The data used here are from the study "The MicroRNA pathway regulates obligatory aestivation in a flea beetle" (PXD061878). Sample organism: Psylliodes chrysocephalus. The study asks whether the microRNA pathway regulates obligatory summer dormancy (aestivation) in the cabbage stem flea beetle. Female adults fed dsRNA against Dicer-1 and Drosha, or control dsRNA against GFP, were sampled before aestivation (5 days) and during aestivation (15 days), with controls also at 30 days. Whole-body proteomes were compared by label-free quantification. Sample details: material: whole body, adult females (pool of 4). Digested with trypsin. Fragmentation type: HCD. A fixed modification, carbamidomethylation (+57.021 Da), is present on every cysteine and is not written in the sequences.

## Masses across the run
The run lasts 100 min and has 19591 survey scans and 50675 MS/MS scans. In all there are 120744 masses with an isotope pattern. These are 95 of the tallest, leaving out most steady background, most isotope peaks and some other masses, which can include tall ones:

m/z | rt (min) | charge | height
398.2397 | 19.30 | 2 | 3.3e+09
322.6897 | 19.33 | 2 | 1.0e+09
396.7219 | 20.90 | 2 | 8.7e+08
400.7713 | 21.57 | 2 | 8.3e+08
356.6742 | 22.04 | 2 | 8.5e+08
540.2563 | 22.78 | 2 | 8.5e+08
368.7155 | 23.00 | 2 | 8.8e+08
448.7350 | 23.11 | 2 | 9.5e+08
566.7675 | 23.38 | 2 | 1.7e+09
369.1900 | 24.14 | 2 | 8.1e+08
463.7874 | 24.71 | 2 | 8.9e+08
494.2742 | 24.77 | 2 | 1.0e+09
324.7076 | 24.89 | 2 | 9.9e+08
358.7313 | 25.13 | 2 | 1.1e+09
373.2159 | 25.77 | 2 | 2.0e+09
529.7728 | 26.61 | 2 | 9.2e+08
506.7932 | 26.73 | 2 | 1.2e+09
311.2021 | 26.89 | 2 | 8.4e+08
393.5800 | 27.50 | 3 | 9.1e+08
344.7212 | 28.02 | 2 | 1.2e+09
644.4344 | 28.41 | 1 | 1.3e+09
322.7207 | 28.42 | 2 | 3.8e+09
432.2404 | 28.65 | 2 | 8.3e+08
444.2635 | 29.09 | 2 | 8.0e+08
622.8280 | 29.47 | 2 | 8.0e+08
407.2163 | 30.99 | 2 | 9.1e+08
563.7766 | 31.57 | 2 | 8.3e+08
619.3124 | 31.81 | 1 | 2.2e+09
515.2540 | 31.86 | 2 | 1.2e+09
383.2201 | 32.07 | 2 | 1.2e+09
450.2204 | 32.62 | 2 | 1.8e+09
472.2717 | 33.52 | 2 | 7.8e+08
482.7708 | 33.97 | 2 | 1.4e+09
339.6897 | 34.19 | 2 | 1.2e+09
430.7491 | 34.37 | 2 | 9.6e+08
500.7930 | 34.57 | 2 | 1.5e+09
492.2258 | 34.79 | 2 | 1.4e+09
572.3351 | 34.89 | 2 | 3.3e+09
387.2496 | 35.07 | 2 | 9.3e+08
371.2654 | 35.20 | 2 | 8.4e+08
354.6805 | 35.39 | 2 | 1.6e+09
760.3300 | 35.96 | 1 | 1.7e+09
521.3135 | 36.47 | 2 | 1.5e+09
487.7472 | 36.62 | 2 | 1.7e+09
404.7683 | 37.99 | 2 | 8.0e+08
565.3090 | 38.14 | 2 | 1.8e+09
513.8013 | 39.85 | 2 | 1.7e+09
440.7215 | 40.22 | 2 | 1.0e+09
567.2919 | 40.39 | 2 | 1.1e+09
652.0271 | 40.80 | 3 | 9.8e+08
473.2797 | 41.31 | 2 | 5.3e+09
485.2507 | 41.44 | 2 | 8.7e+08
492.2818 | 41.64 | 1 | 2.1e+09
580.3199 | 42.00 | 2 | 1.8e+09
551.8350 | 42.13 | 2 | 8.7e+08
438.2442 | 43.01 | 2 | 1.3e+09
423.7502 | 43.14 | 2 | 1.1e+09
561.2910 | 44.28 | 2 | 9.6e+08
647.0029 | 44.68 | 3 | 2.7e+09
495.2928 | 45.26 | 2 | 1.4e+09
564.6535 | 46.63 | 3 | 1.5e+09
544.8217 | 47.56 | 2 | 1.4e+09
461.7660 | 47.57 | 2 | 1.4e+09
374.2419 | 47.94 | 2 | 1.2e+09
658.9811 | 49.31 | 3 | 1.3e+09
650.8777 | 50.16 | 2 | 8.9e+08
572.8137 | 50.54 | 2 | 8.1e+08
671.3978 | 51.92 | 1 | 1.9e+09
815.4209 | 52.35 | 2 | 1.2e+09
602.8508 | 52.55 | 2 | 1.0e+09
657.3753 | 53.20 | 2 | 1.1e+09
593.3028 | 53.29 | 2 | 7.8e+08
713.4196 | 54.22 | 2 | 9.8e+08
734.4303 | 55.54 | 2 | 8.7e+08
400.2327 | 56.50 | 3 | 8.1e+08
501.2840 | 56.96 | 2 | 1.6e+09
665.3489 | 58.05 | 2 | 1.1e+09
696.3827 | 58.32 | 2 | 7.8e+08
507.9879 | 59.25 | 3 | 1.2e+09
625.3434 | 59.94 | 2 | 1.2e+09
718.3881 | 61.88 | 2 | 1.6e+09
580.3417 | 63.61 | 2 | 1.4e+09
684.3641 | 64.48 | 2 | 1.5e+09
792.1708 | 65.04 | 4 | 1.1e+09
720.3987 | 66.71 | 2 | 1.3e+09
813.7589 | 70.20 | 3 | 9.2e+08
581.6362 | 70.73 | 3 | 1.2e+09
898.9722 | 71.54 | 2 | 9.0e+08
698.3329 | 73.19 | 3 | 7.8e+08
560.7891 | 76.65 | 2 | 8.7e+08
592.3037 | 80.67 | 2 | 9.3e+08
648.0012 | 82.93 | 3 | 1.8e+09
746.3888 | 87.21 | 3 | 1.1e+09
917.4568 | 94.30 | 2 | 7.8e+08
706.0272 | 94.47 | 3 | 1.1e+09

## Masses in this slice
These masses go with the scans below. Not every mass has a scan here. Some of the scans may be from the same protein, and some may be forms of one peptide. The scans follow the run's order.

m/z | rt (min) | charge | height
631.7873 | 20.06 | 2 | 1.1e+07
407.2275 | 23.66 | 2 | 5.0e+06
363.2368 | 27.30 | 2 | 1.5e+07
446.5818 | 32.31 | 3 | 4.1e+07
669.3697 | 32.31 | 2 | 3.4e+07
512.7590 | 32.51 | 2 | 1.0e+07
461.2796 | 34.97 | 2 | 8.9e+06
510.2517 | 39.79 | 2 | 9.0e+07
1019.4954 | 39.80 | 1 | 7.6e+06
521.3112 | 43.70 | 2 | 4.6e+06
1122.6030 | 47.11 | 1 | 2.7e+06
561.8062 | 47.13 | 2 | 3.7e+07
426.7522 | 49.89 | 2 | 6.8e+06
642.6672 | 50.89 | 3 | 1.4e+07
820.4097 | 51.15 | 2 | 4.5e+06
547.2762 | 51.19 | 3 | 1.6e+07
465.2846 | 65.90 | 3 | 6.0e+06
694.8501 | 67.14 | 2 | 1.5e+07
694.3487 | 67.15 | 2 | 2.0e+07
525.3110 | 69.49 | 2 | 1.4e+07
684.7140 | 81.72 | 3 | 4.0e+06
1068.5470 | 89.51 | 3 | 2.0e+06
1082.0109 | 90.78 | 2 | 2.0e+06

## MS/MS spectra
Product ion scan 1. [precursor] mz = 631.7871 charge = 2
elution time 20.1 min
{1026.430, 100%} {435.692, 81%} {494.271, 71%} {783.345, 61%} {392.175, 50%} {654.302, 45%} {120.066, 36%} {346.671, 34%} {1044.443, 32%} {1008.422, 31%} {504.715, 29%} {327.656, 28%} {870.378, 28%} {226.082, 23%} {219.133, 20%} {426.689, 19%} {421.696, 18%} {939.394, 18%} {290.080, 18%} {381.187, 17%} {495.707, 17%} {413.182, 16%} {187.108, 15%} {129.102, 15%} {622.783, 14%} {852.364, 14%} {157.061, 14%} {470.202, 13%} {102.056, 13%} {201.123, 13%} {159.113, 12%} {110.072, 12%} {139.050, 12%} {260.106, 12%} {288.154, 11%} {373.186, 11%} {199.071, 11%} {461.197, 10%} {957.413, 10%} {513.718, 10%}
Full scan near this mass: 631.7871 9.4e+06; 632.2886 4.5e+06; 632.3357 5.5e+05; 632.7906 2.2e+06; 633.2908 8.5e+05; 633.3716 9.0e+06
Annotation: 120.066 y1 | 219.133 y2 | 381.187 b4 | 494.271 b5 | 654.302 b6 | 327.656 b6++ | 783.345 b7 | 392.175 b7++ | 870.378 b8 | 435.692 b8++ | 957.413 b9 | 1044.443 b10 | 102.056 y1-H2O | 201.123 y2-H2O | 288.154 y3-H2O | 852.364 b8-H2O | 426.689 b8-H2O++ | 939.394 b9-H2O | 470.202 b9-H2O++ | 1026.430 b10-H2O | 513.718 b10-H2O++ | 622.783 parent-H2O++ | 159.113 int. SV-CO | 187.108 int. SV | 290.080 int. CE | 110.072 H immonium
Shortlist:
1) HGSVICESSSVT | 0.99
Protein: C-type lectin domain-containing protein (PSYICH_LOCUS7228, A0A9P0CVH3)

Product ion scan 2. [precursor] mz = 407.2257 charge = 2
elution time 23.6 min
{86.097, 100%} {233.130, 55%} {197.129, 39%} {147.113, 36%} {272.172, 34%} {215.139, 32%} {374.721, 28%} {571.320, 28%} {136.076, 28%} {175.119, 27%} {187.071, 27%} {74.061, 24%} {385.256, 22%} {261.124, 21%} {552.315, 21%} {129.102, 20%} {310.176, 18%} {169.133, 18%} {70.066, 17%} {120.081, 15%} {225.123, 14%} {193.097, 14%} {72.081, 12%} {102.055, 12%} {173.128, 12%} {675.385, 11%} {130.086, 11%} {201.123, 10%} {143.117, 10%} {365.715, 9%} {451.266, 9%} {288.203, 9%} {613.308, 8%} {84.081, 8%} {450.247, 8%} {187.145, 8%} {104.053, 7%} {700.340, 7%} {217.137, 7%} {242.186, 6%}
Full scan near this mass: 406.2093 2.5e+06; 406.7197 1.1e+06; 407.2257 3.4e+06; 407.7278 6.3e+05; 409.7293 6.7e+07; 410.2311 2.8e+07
Annotation: 175.119 y1 | 272.172 y2 | 385.256 y3 | 571.320 y5 | 225.123 b2-H2O | 102.055 a1 | 215.139 a2 | 70.066 P immonium | 86.097 L/I immonium
Shortlist:
1) ELGEIPR | 0.95
Protein: Uncharacterized protein (PSYICH_LOCUS9389, A0A9P0GGN6)

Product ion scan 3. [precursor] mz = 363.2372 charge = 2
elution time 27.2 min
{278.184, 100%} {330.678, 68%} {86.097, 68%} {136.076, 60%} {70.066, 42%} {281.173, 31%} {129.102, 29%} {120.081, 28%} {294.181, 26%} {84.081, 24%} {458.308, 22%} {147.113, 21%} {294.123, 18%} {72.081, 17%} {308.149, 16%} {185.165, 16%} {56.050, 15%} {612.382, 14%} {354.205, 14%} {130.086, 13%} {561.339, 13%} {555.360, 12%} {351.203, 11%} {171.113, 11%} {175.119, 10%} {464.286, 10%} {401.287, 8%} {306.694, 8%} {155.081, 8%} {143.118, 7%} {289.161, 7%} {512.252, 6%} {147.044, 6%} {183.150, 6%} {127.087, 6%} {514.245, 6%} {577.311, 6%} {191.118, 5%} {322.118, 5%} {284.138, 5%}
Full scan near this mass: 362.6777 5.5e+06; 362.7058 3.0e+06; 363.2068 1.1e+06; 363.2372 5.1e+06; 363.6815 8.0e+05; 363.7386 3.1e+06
Annotation: 175.119 y1 | 401.287 y3 | 458.308 y4 | 555.360 y5 | 278.184 y5++ | 612.382 y6 | 306.694 y6++ | 171.113 b2 | 143.118 a2 | 70.066 P immonium | 86.097 L/I immonium
Shortlist:
1) LGPGLIR | 0.99
Protein: Phospholipid/glycerol acyltransferase domain-containing protein (PSYICH_LOCUS1388, A0A9P0CIE2)

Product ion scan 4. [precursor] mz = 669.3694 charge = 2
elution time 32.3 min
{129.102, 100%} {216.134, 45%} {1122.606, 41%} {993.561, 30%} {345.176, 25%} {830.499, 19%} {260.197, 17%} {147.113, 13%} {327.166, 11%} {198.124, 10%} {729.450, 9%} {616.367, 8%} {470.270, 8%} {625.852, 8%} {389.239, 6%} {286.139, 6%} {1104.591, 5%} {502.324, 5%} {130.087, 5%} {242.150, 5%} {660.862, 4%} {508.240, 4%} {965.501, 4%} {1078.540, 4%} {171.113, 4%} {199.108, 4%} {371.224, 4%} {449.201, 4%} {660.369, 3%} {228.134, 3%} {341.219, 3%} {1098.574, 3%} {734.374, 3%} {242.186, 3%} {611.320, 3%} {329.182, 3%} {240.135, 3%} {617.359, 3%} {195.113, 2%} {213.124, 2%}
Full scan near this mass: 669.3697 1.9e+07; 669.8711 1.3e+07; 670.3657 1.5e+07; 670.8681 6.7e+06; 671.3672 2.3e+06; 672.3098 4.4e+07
Annotation: 147.113 y1 | 260.197 y2 | 389.239 y3 | 502.324 y4 | 616.367 y5 | 729.450 y6 | 830.499 y7 | 993.561 y8 | 1122.606 y9 | 625.852 y10++ | 216.134 b2 | 345.176 b3 | 508.240 b4 | 1078.540 b9 | 129.102 y1-H2O | 130.087 y1-NH3 | 242.186 y2-H2O | 1104.591 y9-H2O | 198.124 b2-H2O | 199.108 b2-NH3 | 327.166 b3-H2O | 660.369 parent-H2O++ | 660.862 parent-NH3++ | 228.134 int. LN | 329.182 int. TLN | 341.219 int. LNL
Shortlist:
1) SKEYTLNLELK | 0.99
Protein: C-type lectin domain-containing protein (PSYICH_LOCUS7228, A0A9P0CVH3)

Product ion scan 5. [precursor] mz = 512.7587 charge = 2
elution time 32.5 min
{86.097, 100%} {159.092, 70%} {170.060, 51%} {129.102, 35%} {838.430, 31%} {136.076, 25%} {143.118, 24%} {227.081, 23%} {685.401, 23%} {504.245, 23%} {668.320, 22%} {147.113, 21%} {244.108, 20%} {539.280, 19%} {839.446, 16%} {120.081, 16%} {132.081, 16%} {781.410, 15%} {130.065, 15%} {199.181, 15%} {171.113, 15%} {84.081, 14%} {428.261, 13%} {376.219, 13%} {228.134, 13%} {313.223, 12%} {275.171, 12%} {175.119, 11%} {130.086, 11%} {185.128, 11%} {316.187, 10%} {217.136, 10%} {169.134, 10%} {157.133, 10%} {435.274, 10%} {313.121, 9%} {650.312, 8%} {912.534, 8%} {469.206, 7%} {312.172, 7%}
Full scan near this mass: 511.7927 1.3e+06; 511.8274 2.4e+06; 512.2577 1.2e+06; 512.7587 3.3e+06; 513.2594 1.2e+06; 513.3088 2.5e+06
Annotation: 147.113 y1 | 275.171 y3 | 376.219 y4 | 539.280 y5 | 668.320 y6 | 781.410 y7 | 838.430 y8 | 244.108 b2 | 129.102 y1-H2O | 130.086 y1-NH3 | 650.312 y6-H2O | 504.245 parent-NH3++ | 143.118 int. GI-CO | 171.113 int. GI | 84.081 K-NH3 immonium | 86.097 L/I immonium | 136.076 Y immonium | 159.092 W immonium
Shortlist:
1) WGIEYTGAK | 0.99
Protein: Methenyltetrahydrofolate synthase domain-containing protein (PSYICH_LOCUS15540, A0A9P0GL22)

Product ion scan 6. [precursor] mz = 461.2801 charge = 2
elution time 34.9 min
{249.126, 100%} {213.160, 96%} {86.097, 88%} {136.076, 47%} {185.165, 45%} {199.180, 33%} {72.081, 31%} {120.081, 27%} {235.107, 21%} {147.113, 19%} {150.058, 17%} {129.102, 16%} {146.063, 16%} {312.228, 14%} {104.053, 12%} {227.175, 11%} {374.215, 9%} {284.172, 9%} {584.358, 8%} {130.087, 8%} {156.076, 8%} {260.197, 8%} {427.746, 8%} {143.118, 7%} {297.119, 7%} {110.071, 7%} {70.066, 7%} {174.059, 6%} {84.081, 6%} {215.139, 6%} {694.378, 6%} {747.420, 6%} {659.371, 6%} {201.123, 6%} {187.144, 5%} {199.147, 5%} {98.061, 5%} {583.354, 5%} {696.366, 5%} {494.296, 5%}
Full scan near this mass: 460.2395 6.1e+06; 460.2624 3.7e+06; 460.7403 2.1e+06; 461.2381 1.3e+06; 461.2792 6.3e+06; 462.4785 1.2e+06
Annotation: -
Shortlist: not identified

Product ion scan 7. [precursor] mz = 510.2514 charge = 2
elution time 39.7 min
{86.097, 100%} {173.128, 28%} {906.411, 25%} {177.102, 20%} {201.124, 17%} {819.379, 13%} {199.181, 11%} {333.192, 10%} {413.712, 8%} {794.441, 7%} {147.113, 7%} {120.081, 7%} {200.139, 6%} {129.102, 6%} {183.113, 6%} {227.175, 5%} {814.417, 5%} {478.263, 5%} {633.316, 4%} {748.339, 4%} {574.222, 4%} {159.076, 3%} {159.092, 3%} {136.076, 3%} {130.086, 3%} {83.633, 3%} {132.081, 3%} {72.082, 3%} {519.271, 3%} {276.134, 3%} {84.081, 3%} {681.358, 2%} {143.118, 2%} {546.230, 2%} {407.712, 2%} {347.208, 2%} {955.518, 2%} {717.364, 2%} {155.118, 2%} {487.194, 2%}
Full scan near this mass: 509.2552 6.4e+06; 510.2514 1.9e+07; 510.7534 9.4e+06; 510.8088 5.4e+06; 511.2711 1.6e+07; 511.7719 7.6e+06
Annotation: 147.113 y1 | 333.192 y2 | 519.271 y3 | 633.316 y4 | 748.339 y5 | 819.379 y6 | 906.411 y7 | 201.124 b2 | 129.102 y1-H2O | 130.086 y1-NH3 | 183.113 b2-H2O | 173.128 a2 | 159.076 int. SA | 487.194 int. ADNW | 84.081 K-NH3 immonium | 86.097 L/I immonium | 159.092 W immonium
Shortlist:
1) ISADNWWK | 0.99
Protein: C-type lectin domain-containing protein (PSYICH_LOCUS7228, A0A9P0CVH3)

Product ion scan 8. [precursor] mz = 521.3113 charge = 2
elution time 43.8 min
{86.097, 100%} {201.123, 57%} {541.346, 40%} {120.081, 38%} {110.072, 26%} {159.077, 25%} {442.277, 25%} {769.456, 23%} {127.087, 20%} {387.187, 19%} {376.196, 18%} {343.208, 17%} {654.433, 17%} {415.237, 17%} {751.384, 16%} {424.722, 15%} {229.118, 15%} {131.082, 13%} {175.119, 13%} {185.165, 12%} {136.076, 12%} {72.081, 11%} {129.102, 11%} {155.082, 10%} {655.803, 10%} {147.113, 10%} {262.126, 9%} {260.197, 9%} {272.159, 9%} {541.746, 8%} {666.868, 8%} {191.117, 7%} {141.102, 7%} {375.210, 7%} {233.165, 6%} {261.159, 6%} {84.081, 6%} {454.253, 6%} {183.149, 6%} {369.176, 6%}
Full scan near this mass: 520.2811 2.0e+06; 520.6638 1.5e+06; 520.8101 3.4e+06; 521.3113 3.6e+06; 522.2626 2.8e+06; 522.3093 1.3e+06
Annotation: 175.119 y1 | 343.208 y3 | 442.277 y4 | 541.346 y5 | 654.433 y6 | 769.456 y7 | 159.077 b2 | 272.159 b3 | 387.187 b4 | 369.176 b4-H2O | 131.082 a2 | 201.123 int. LD-CO | 229.118 int. LD | 72.081 V immonium | 86.097 L/I immonium
Shortlist:
1) SALDIVVPAR with an M+1 precursor | 0.99
Protein: Deoxyuridine 5'-triphosphate nucleotidohydrolase (PSYICH_LOCUS2529, A0A9P0CHE8)

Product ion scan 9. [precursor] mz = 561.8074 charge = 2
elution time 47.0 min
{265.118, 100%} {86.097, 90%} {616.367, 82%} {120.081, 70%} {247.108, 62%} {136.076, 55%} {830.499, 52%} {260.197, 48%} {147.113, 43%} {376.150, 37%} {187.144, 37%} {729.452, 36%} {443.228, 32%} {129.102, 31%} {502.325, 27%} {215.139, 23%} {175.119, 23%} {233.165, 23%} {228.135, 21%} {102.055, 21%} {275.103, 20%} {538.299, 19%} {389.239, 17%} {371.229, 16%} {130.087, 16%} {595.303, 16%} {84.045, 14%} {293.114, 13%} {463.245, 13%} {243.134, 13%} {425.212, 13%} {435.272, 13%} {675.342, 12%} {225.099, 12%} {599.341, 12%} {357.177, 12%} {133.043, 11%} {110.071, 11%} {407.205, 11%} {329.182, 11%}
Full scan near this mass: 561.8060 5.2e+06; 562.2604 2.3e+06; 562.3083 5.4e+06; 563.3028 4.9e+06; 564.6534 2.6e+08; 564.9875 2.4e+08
Against scan 4, this peptide measures about 215.12 Da lighter. Shared peaks include scan 4's y1, y2, y3, y4, y5, y6 and y7. Moved by the same mass: that scan's b4 to 293.114 (b2 here).
Annotation: 147.113 y1 | 260.197 y2 | 389.239 y3 | 502.325 y4 | 616.367 y5 | 729.452 y6 | 830.499 y7 | 293.114 b2 | 129.102 y1-H2O | 130.087 y1-NH3 | 371.229 y3-H2O | 599.341 y5-NH3 | 275.103 b2-H2O | 376.150 b3-H2O | 102.055 a1 | 265.118 a2 | 187.144 int. TL-CO | 215.139 int. TL | 228.135 int. LN | 243.134 int. LE | 329.182 int. TLN | 357.177 int. NLE | 84.045 E-H2O immonium | 86.097 L/I immonium | 136.076 Y immonium
Shortlist:
1) EYTLNLELK | 0.99
Protein: C-type lectin domain-containing protein (PSYICH_LOCUS7228, A0A9P0CVH3)
Probable second peptide in the scan: SHSIIFEDCCFLR/3 at m/z 561.93, with 175.119 y1 | 225.099 b2 | 425.212 b4 | 435.272 y3 | 538.299 b5 | 595.303 y4

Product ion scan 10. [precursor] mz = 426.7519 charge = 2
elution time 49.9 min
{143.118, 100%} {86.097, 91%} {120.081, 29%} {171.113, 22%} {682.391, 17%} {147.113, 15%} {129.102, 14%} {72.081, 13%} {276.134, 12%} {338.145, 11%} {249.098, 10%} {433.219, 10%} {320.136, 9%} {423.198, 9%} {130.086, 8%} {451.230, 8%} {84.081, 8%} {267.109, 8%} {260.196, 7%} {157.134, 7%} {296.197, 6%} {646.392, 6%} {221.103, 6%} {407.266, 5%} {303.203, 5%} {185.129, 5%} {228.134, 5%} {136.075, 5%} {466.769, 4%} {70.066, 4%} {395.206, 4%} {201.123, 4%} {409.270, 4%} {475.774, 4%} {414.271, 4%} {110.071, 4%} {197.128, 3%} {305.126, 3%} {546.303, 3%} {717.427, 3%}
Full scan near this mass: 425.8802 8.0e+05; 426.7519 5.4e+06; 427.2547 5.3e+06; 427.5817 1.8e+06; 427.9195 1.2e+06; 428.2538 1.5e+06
Annotation: 147.113 y1 | 260.196 y2 | 407.266 y3 | 682.391 y6 | 171.113 b2 | 228.134 b3 | 129.102 y1-H2O | 130.086 y1-NH3 | 143.118 a2 | 276.134 int. GAF | 84.081 K-NH3 immonium | 86.097 L/I immonium | 120.081 F immonium
Shortlist:
1) GLGAFFIK | 0.99
Protein: Phospholipid/glycerol acyltransferase domain-containing protein (PSYICH_LOCUS1388, A0A9P0CIE2)

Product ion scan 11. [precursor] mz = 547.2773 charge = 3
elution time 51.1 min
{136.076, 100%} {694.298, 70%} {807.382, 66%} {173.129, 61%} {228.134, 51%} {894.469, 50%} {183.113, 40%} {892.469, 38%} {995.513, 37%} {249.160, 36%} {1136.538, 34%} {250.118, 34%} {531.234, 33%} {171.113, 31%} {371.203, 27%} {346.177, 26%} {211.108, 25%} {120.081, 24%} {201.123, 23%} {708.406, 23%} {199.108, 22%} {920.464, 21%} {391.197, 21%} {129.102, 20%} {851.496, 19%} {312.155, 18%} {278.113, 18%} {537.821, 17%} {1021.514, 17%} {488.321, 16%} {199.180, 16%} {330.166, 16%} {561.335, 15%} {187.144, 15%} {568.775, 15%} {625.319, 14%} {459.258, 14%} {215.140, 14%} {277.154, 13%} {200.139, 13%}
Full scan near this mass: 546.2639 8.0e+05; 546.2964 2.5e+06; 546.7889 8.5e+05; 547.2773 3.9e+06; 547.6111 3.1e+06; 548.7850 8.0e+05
Annotation: 371.203 y3 | 531.234 y4 | 694.298 y5 | 807.382 y6 | 920.464 y7 | 1021.514 y8 | 1136.538 y9 | 568.775 y9++ | 625.319 y10++ | 228.134 b2 | 391.197 b3 | 129.102 y1-H2O | 211.108 b2-NH3 | 200.139 a2 | 187.144 int. TL-CO | 215.140 int. TL | 249.160 int. YL-CO | 250.118 int. NY-CO | 277.154 int. YL | 278.113 int. NY | 312.155 int. LDT-H2O | 330.166 int. LDT | 136.076 Y immonium
Shortlist:
1) LNYLDTLLYCHSK | 0.99
Protein: C-type lectin domain-containing protein (PSYICH_LOCUS7228, A0A9P0CVH3)

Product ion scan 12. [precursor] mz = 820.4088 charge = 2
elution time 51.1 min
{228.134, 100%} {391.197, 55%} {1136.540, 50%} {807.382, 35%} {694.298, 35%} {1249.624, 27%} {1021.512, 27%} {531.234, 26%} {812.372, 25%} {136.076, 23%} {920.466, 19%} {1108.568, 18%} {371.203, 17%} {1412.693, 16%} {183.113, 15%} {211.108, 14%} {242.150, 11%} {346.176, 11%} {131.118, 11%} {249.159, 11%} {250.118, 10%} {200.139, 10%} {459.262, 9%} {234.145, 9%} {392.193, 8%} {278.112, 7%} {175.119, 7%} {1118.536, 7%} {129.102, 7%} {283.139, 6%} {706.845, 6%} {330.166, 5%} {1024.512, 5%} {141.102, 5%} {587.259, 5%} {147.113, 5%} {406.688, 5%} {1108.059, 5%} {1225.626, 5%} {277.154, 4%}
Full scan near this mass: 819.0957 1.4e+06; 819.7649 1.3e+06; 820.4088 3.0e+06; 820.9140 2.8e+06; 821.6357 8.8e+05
The same neutral mass as scan 11, at another charge and at about the same time. Recurring here: that scan's b3, y3, y4, y5, y6, y7, y8 and y9.
Annotation: 147.113 y1 | 234.145 y2 | 371.203 y3 | 531.234 y4 | 694.298 y5 | 807.382 y6 | 920.466 y7 | 1021.512 y8 | 1136.540 y9 | 1249.624 y10 | 1412.693 y11 | 706.845 y11++ | 228.134 b2 | 391.197 b3 | 129.102 y1-H2O | 1118.536 y9-H2O | 211.108 b2-NH3 | 200.139 a2 | 249.159 int. YL-CO | 250.118 int. NY-CO | 277.154 int. YL | 278.112 int. NY | 330.166 int. LDT | 136.076 Y immonium
Shortlist:
1) LNYLDTLLYCHSK | 0.99
Protein: C-type lectin domain-containing protein (PSYICH_LOCUS7228, A0A9P0CVH3)

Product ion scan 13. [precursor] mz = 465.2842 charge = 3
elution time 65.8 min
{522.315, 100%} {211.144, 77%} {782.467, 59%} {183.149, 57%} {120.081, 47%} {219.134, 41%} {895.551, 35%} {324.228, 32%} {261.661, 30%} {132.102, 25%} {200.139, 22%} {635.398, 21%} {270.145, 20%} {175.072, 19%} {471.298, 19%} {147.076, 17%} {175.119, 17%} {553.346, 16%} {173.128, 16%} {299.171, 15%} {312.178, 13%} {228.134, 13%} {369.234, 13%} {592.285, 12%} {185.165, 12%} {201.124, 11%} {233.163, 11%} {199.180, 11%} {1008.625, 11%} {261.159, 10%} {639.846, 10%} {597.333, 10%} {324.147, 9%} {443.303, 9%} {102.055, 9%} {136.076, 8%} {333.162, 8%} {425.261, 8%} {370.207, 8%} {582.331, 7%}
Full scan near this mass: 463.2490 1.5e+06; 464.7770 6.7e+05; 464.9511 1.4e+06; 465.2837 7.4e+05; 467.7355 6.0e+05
Annotation: 175.119 y1 | 312.178 y2 | 425.261 y3 | 522.315 y4 | 261.661 y4++ | 635.398 y5 | 782.467 y6 | 895.551 y7 | 1008.625 y8 | 553.346 y9++ | 369.234 y9+++ | 175.072 b2 | 270.145 b3-H2O | 147.076 a2 | 173.128 int. SL-CO | 183.149 int. LP-CO | 201.124 int. SL | 211.144 int. LP | 233.163 int. IF-CO | 261.159 int. IF | 324.228 int. LPL | 471.298 int. PLIF | 120.081 F immonium
Shortlist:
1) SSLPLIFLPLHR with an M+1 precursor | 0.99
Protein: Phospholipid/glycerol acyltransferase domain-containing protein (PSYICH_LOCUS1388, A0A9P0CIE2)

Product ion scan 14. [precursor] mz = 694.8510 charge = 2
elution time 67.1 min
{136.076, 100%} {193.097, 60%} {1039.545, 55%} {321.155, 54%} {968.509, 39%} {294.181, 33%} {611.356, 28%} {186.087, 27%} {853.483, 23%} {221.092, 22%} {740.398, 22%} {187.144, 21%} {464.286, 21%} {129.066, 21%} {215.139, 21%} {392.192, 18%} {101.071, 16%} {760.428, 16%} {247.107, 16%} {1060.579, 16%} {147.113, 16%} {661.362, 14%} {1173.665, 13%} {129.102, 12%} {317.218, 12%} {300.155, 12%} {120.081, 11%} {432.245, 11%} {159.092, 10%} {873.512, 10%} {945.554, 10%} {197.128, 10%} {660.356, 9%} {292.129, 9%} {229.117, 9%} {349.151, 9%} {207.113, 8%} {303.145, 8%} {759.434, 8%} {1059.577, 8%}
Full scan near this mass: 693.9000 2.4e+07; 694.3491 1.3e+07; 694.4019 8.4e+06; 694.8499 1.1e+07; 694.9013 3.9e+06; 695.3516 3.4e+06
Annotation: 147.113 y1 | 294.181 y2 | 464.286 y4 | 611.356 y5 | 740.398 y6 | 853.483 y7 | 968.509 y8 | 1039.545 y9 | 129.066 b2 | 186.087 b3 | 349.151 b4 | 129.102 y1-H2O | 101.071 a2 | 321.155 a4 | 193.097 int. GY-CO | 221.092 int. GY | 229.117 int. DL | 292.129 int. AGY | 300.155 int. ADL | 120.081 F immonium | 136.076 Y immonium
Shortlist:
1) GAGYADLEFGIFK with an M+1 precursor | 0.99
Protein: Methenyltetrahydrofolate synthase domain-containing protein (PSYICH_LOCUS15540, A0A9P0GL22)

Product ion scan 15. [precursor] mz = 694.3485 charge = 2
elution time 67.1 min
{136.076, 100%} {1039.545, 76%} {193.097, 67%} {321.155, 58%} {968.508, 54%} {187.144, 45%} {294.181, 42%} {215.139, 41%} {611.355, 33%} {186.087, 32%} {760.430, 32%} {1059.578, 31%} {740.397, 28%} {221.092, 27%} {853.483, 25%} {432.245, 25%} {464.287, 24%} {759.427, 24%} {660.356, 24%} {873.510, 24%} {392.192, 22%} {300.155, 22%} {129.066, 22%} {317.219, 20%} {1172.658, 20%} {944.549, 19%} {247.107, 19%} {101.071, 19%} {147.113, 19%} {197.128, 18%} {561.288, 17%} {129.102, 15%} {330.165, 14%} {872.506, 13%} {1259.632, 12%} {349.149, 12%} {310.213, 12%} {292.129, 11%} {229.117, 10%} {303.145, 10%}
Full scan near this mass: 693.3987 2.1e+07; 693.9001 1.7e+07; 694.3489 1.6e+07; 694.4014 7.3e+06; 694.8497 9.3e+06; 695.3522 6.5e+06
Annotation: 147.113 y1 | 294.181 y2 | 464.287 y4 | 611.355 y5 | 740.397 y6 | 853.483 y7 | 968.508 y8 | 1039.545 y9 | 1259.632 y11 | 129.066 b2 | 186.087 b3 | 349.149 b4 | 129.102 y1-H2O | 101.071 a2 | 321.155 a4 | 193.097 int. GY-CO | 221.092 int. GY | 229.117 int. DL | 292.129 int. AGY | 300.155 int. ADL | 136.076 Y immonium
Shortlist:
1) GAGYADLEFGIFK | 0.99
Protein: Methenyltetrahydrofolate synthase domain-containing protein (PSYICH_LOCUS15540, A0A9P0GL22)

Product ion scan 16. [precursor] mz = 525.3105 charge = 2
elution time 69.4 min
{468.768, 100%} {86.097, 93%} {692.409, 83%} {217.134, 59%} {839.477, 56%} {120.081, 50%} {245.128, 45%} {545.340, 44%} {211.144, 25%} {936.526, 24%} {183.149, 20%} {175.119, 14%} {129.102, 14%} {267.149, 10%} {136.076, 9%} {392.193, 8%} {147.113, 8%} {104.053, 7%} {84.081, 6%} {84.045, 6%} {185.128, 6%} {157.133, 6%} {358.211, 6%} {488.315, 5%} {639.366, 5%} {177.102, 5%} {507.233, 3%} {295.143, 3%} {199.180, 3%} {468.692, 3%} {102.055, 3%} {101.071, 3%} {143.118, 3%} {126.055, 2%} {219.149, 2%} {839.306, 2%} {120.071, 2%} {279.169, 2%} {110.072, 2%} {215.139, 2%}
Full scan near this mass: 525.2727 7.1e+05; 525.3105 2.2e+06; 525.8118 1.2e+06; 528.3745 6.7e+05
Annotation: 175.119 y1 | 488.315 y4 | 545.340 y5 | 692.409 y6 | 839.477 y7 | 936.526 y8 | 468.768 y8++ | 211.144 b2 | 358.211 b3 | 183.149 a2 | 217.134 int. PF-CO | 245.128 int. PF | 267.149 int. FF-CO | 295.143 int. FF | 86.097 L/I immonium | 120.081 F immonium
Shortlist:
1) IPFFGSLLR | 0.99
Protein: Phospholipid/glycerol acyltransferase domain-containing protein (PSYICH_LOCUS1388, A0A9P0CIE2)

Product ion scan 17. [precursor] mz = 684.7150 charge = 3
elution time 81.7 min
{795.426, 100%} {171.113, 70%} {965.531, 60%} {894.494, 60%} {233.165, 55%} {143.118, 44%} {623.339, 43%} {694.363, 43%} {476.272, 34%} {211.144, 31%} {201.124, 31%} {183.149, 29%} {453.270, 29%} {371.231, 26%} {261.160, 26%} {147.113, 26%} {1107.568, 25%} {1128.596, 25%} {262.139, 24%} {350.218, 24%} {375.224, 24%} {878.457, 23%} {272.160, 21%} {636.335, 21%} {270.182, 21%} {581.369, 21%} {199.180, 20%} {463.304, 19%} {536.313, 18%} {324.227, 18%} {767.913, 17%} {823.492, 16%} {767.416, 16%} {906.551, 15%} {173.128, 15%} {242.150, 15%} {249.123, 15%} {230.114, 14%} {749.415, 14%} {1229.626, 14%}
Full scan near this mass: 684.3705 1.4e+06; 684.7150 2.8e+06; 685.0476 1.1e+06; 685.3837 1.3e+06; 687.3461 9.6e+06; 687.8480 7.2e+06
Annotation: 147.113 y1 | 262.139 y2 | 375.224 y3 | 476.272 y4 | 623.339 y5 | 795.426 y7 | 894.494 y8 | 965.531 y9 | 1128.596 y10 | 171.113 b2 | 270.182 b3 | 371.231 b4 | 581.369 b6 | 823.492 b8 | 143.118 a2 | 173.128 int. VT-CO | 183.149 int. PL-CO | 201.124 int. VT | 211.144 int. PL | 249.123 int. FT | 272.160 int. AVT | 324.227 int. PLI | 453.270 int. PLIE
Shortlist:
1) VAVTPLIETYAVTAFTLDK | 0.99
Protein: Phospholipid/glycerol acyltransferase domain-containing protein (PSYICH_LOCUS1388, A0A9P0CIE2)

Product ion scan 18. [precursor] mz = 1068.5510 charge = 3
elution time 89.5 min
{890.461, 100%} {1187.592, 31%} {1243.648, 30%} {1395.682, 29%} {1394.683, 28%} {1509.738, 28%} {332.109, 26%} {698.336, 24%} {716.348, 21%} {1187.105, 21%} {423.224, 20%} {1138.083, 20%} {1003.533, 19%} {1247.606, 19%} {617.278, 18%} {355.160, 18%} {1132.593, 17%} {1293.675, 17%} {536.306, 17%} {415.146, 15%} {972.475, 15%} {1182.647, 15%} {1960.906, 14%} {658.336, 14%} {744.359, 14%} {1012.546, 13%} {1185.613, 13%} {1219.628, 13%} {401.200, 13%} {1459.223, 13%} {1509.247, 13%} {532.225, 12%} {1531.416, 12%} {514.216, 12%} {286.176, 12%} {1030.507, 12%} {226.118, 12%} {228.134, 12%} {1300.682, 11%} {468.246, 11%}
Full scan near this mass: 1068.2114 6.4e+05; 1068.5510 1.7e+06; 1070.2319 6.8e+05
Annotation: 423.224 y3 | 536.306 y4 | 890.461 y7 | 1003.533 y8 | 1132.593 y9 | 1247.606 y10 | 1394.683 y11 | 1960.906 y16 | 1030.507 y17++ | 1187.105 y20++ | 1243.648 y21++ | 1509.247 y26++ | 286.176 b3 | 401.200 b4 | 617.278 b6 | 716.348 b7 | 698.336 b7-H2O | 226.118 int. PQ | 228.134 int. QV | 332.109 int. TDD | 355.160 int. PQE | 468.246 int. ELPQ | 744.359 int. PQELFE | 1395.682 y11 13C | 1509.738 y26++ 13C
Shortlist:
1) AITDDTVIVTIVHDSQVFDELPQELFEK with an M+2 precursor | 0.99
Protein: Methenyltetrahydrofolate synthase domain-containing protein (PSYICH_LOCUS15540, A0A9P0GL22)

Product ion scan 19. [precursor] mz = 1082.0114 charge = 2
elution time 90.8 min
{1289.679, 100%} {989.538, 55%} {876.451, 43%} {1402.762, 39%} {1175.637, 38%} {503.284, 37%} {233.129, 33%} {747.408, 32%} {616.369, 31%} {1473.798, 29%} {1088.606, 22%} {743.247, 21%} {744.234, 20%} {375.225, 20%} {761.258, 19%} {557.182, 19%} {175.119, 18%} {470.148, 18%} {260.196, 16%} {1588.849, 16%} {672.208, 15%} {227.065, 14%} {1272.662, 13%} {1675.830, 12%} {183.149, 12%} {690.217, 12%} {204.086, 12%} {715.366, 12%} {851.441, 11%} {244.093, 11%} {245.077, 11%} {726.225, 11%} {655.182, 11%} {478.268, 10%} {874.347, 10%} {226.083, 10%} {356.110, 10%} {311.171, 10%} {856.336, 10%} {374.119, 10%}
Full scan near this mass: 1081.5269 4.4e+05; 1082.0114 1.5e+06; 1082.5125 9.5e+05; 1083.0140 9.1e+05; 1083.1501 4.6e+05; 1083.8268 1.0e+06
Annotation: 260.196 y2 | 375.225 y3 | 503.284 y4 | 616.369 y5 | 747.408 y6 | 876.451 y7 | 989.538 y8 | 1088.606 y9 | 1175.637 y10 | 1289.679 y11 | 1402.762 y12 | 1473.798 y13 | 245.077 b2 | 374.119 b3 | 690.217 b6 | 761.258 b7 | 874.347 b8 | 1272.662 y11-NH3 | 227.065 b2-H2O | 356.110 b3-H2O | 470.148 b4-H2O | 557.182 b5-H2O | 672.208 b6-H2O | 743.247 b7-H2O | 744.234 b7-NH3 | 856.336 b8-H2O | 226.083 int. EN-H2O | 244.093 int. EN
Shortlist:
1) EDENSDAINSVIEMIQDLK | 0.99
Protein: Methenyltetrahydrofolate synthase domain-containing protein (PSYICH_LOCUS15540, A0A9P0GL22)

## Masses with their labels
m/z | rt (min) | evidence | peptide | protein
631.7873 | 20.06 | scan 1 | HGSVICESSSVT | C-type lectin domain-containing protein (A0A9P0CVH3)
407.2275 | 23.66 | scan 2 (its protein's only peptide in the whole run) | ELGEIPR | Uncharacterized protein (A0A9P0GGN6) (rests on one peptide)
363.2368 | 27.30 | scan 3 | LGPGLIR | Phospholipid/glycerol acyltransferase domain-containing protein (A0A9P0CIE2)
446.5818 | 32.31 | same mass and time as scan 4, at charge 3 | SKEYTLNLELK | C-type lectin domain-containing protein (A0A9P0CVH3)
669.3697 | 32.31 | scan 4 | SKEYTLNLELK | C-type lectin domain-containing protein (A0A9P0CVH3)
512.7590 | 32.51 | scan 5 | WGIEYTGAK | Methenyltetrahydrofolate synthase domain-containing protein (A0A9P0GL22)
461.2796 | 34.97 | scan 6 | unknown | -
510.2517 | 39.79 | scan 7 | ISADNWWK | C-type lectin domain-containing protein (A0A9P0CVH3)
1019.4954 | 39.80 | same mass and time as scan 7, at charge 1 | ISADNWWK | C-type lectin domain-containing protein (A0A9P0CVH3)
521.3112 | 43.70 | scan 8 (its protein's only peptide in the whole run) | SALDIVVPAR with an M+1 precursor | Deoxyuridine 5'-triphosphate nucleotidohydrolase (A0A9P0CHE8) (rests on one peptide)
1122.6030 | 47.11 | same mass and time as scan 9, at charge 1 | EYTLNLELK | C-type lectin domain-containing protein (A0A9P0CVH3)
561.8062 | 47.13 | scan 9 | EYTLNLELK | C-type lectin domain-containing protein (A0A9P0CVH3)
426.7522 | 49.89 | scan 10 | GLGAFFIK | Phospholipid/glycerol acyltransferase domain-containing protein (A0A9P0CIE2)
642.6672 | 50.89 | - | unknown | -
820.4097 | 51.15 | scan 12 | LNYLDTLLYCHSK | C-type lectin domain-containing protein (A0A9P0CVH3)
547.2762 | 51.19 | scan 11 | LNYLDTLLYCHSK | C-type lectin domain-containing protein (A0A9P0CVH3)
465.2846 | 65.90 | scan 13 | SSLPLIFLPLHR with an M+1 precursor | Phospholipid/glycerol acyltransferase domain-containing protein (A0A9P0CIE2)
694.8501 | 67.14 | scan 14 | GAGYADLEFGIFK with an M+1 precursor | Methenyltetrahydrofolate synthase domain-containing protein (A0A9P0GL22)
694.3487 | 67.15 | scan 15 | GAGYADLEFGIFK | Methenyltetrahydrofolate synthase domain-containing protein (A0A9P0GL22)
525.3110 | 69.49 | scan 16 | IPFFGSLLR | Phospholipid/glycerol acyltransferase domain-containing protein (A0A9P0CIE2)
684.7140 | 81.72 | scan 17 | VAVTPLIETYAVTAFTLDK | Phospholipid/glycerol acyltransferase domain-containing protein (A0A9P0CIE2)
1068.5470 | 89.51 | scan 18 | AITDDTVIVTIVHDSQVFDELPQELFEK with an M+2 precursor | Methenyltetrahydrofolate synthase domain-containing protein (A0A9P0GL22)
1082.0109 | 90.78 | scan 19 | EDENSDAINSVIEMIQDLK | Methenyltetrahydrofolate synthase domain-containing protein (A0A9P0GL22)

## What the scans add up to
- Scans 1, 4, 7, 9, 11 and 12: 5 peptides of C-type lectin domain-containing protein (PSYICH_LOCUS7228, A0A9P0CVH3). These scans cover residues 44-67, 146-153 and 160-171 of its 172 residues.
- Scans 3, 10, 13, 16 and 17: 5 peptides of Phospholipid/glycerol acyltransferase domain-containing protein (PSYICH_LOCUS1388, A0A9P0CIE2). These scans cover residues 297-308, 338-354, 604-610 and 765-783 of its 869 residues.
- Scans 5, 14, 15, 18 and 19: 4 peptides of Methenyltetrahydrofolate synthase domain-containing protein (PSYICH_LOCUS15540, A0A9P0GL22). These scans cover residues 121-129, 158-170, 174-201 and 398-416 of its 444 residues.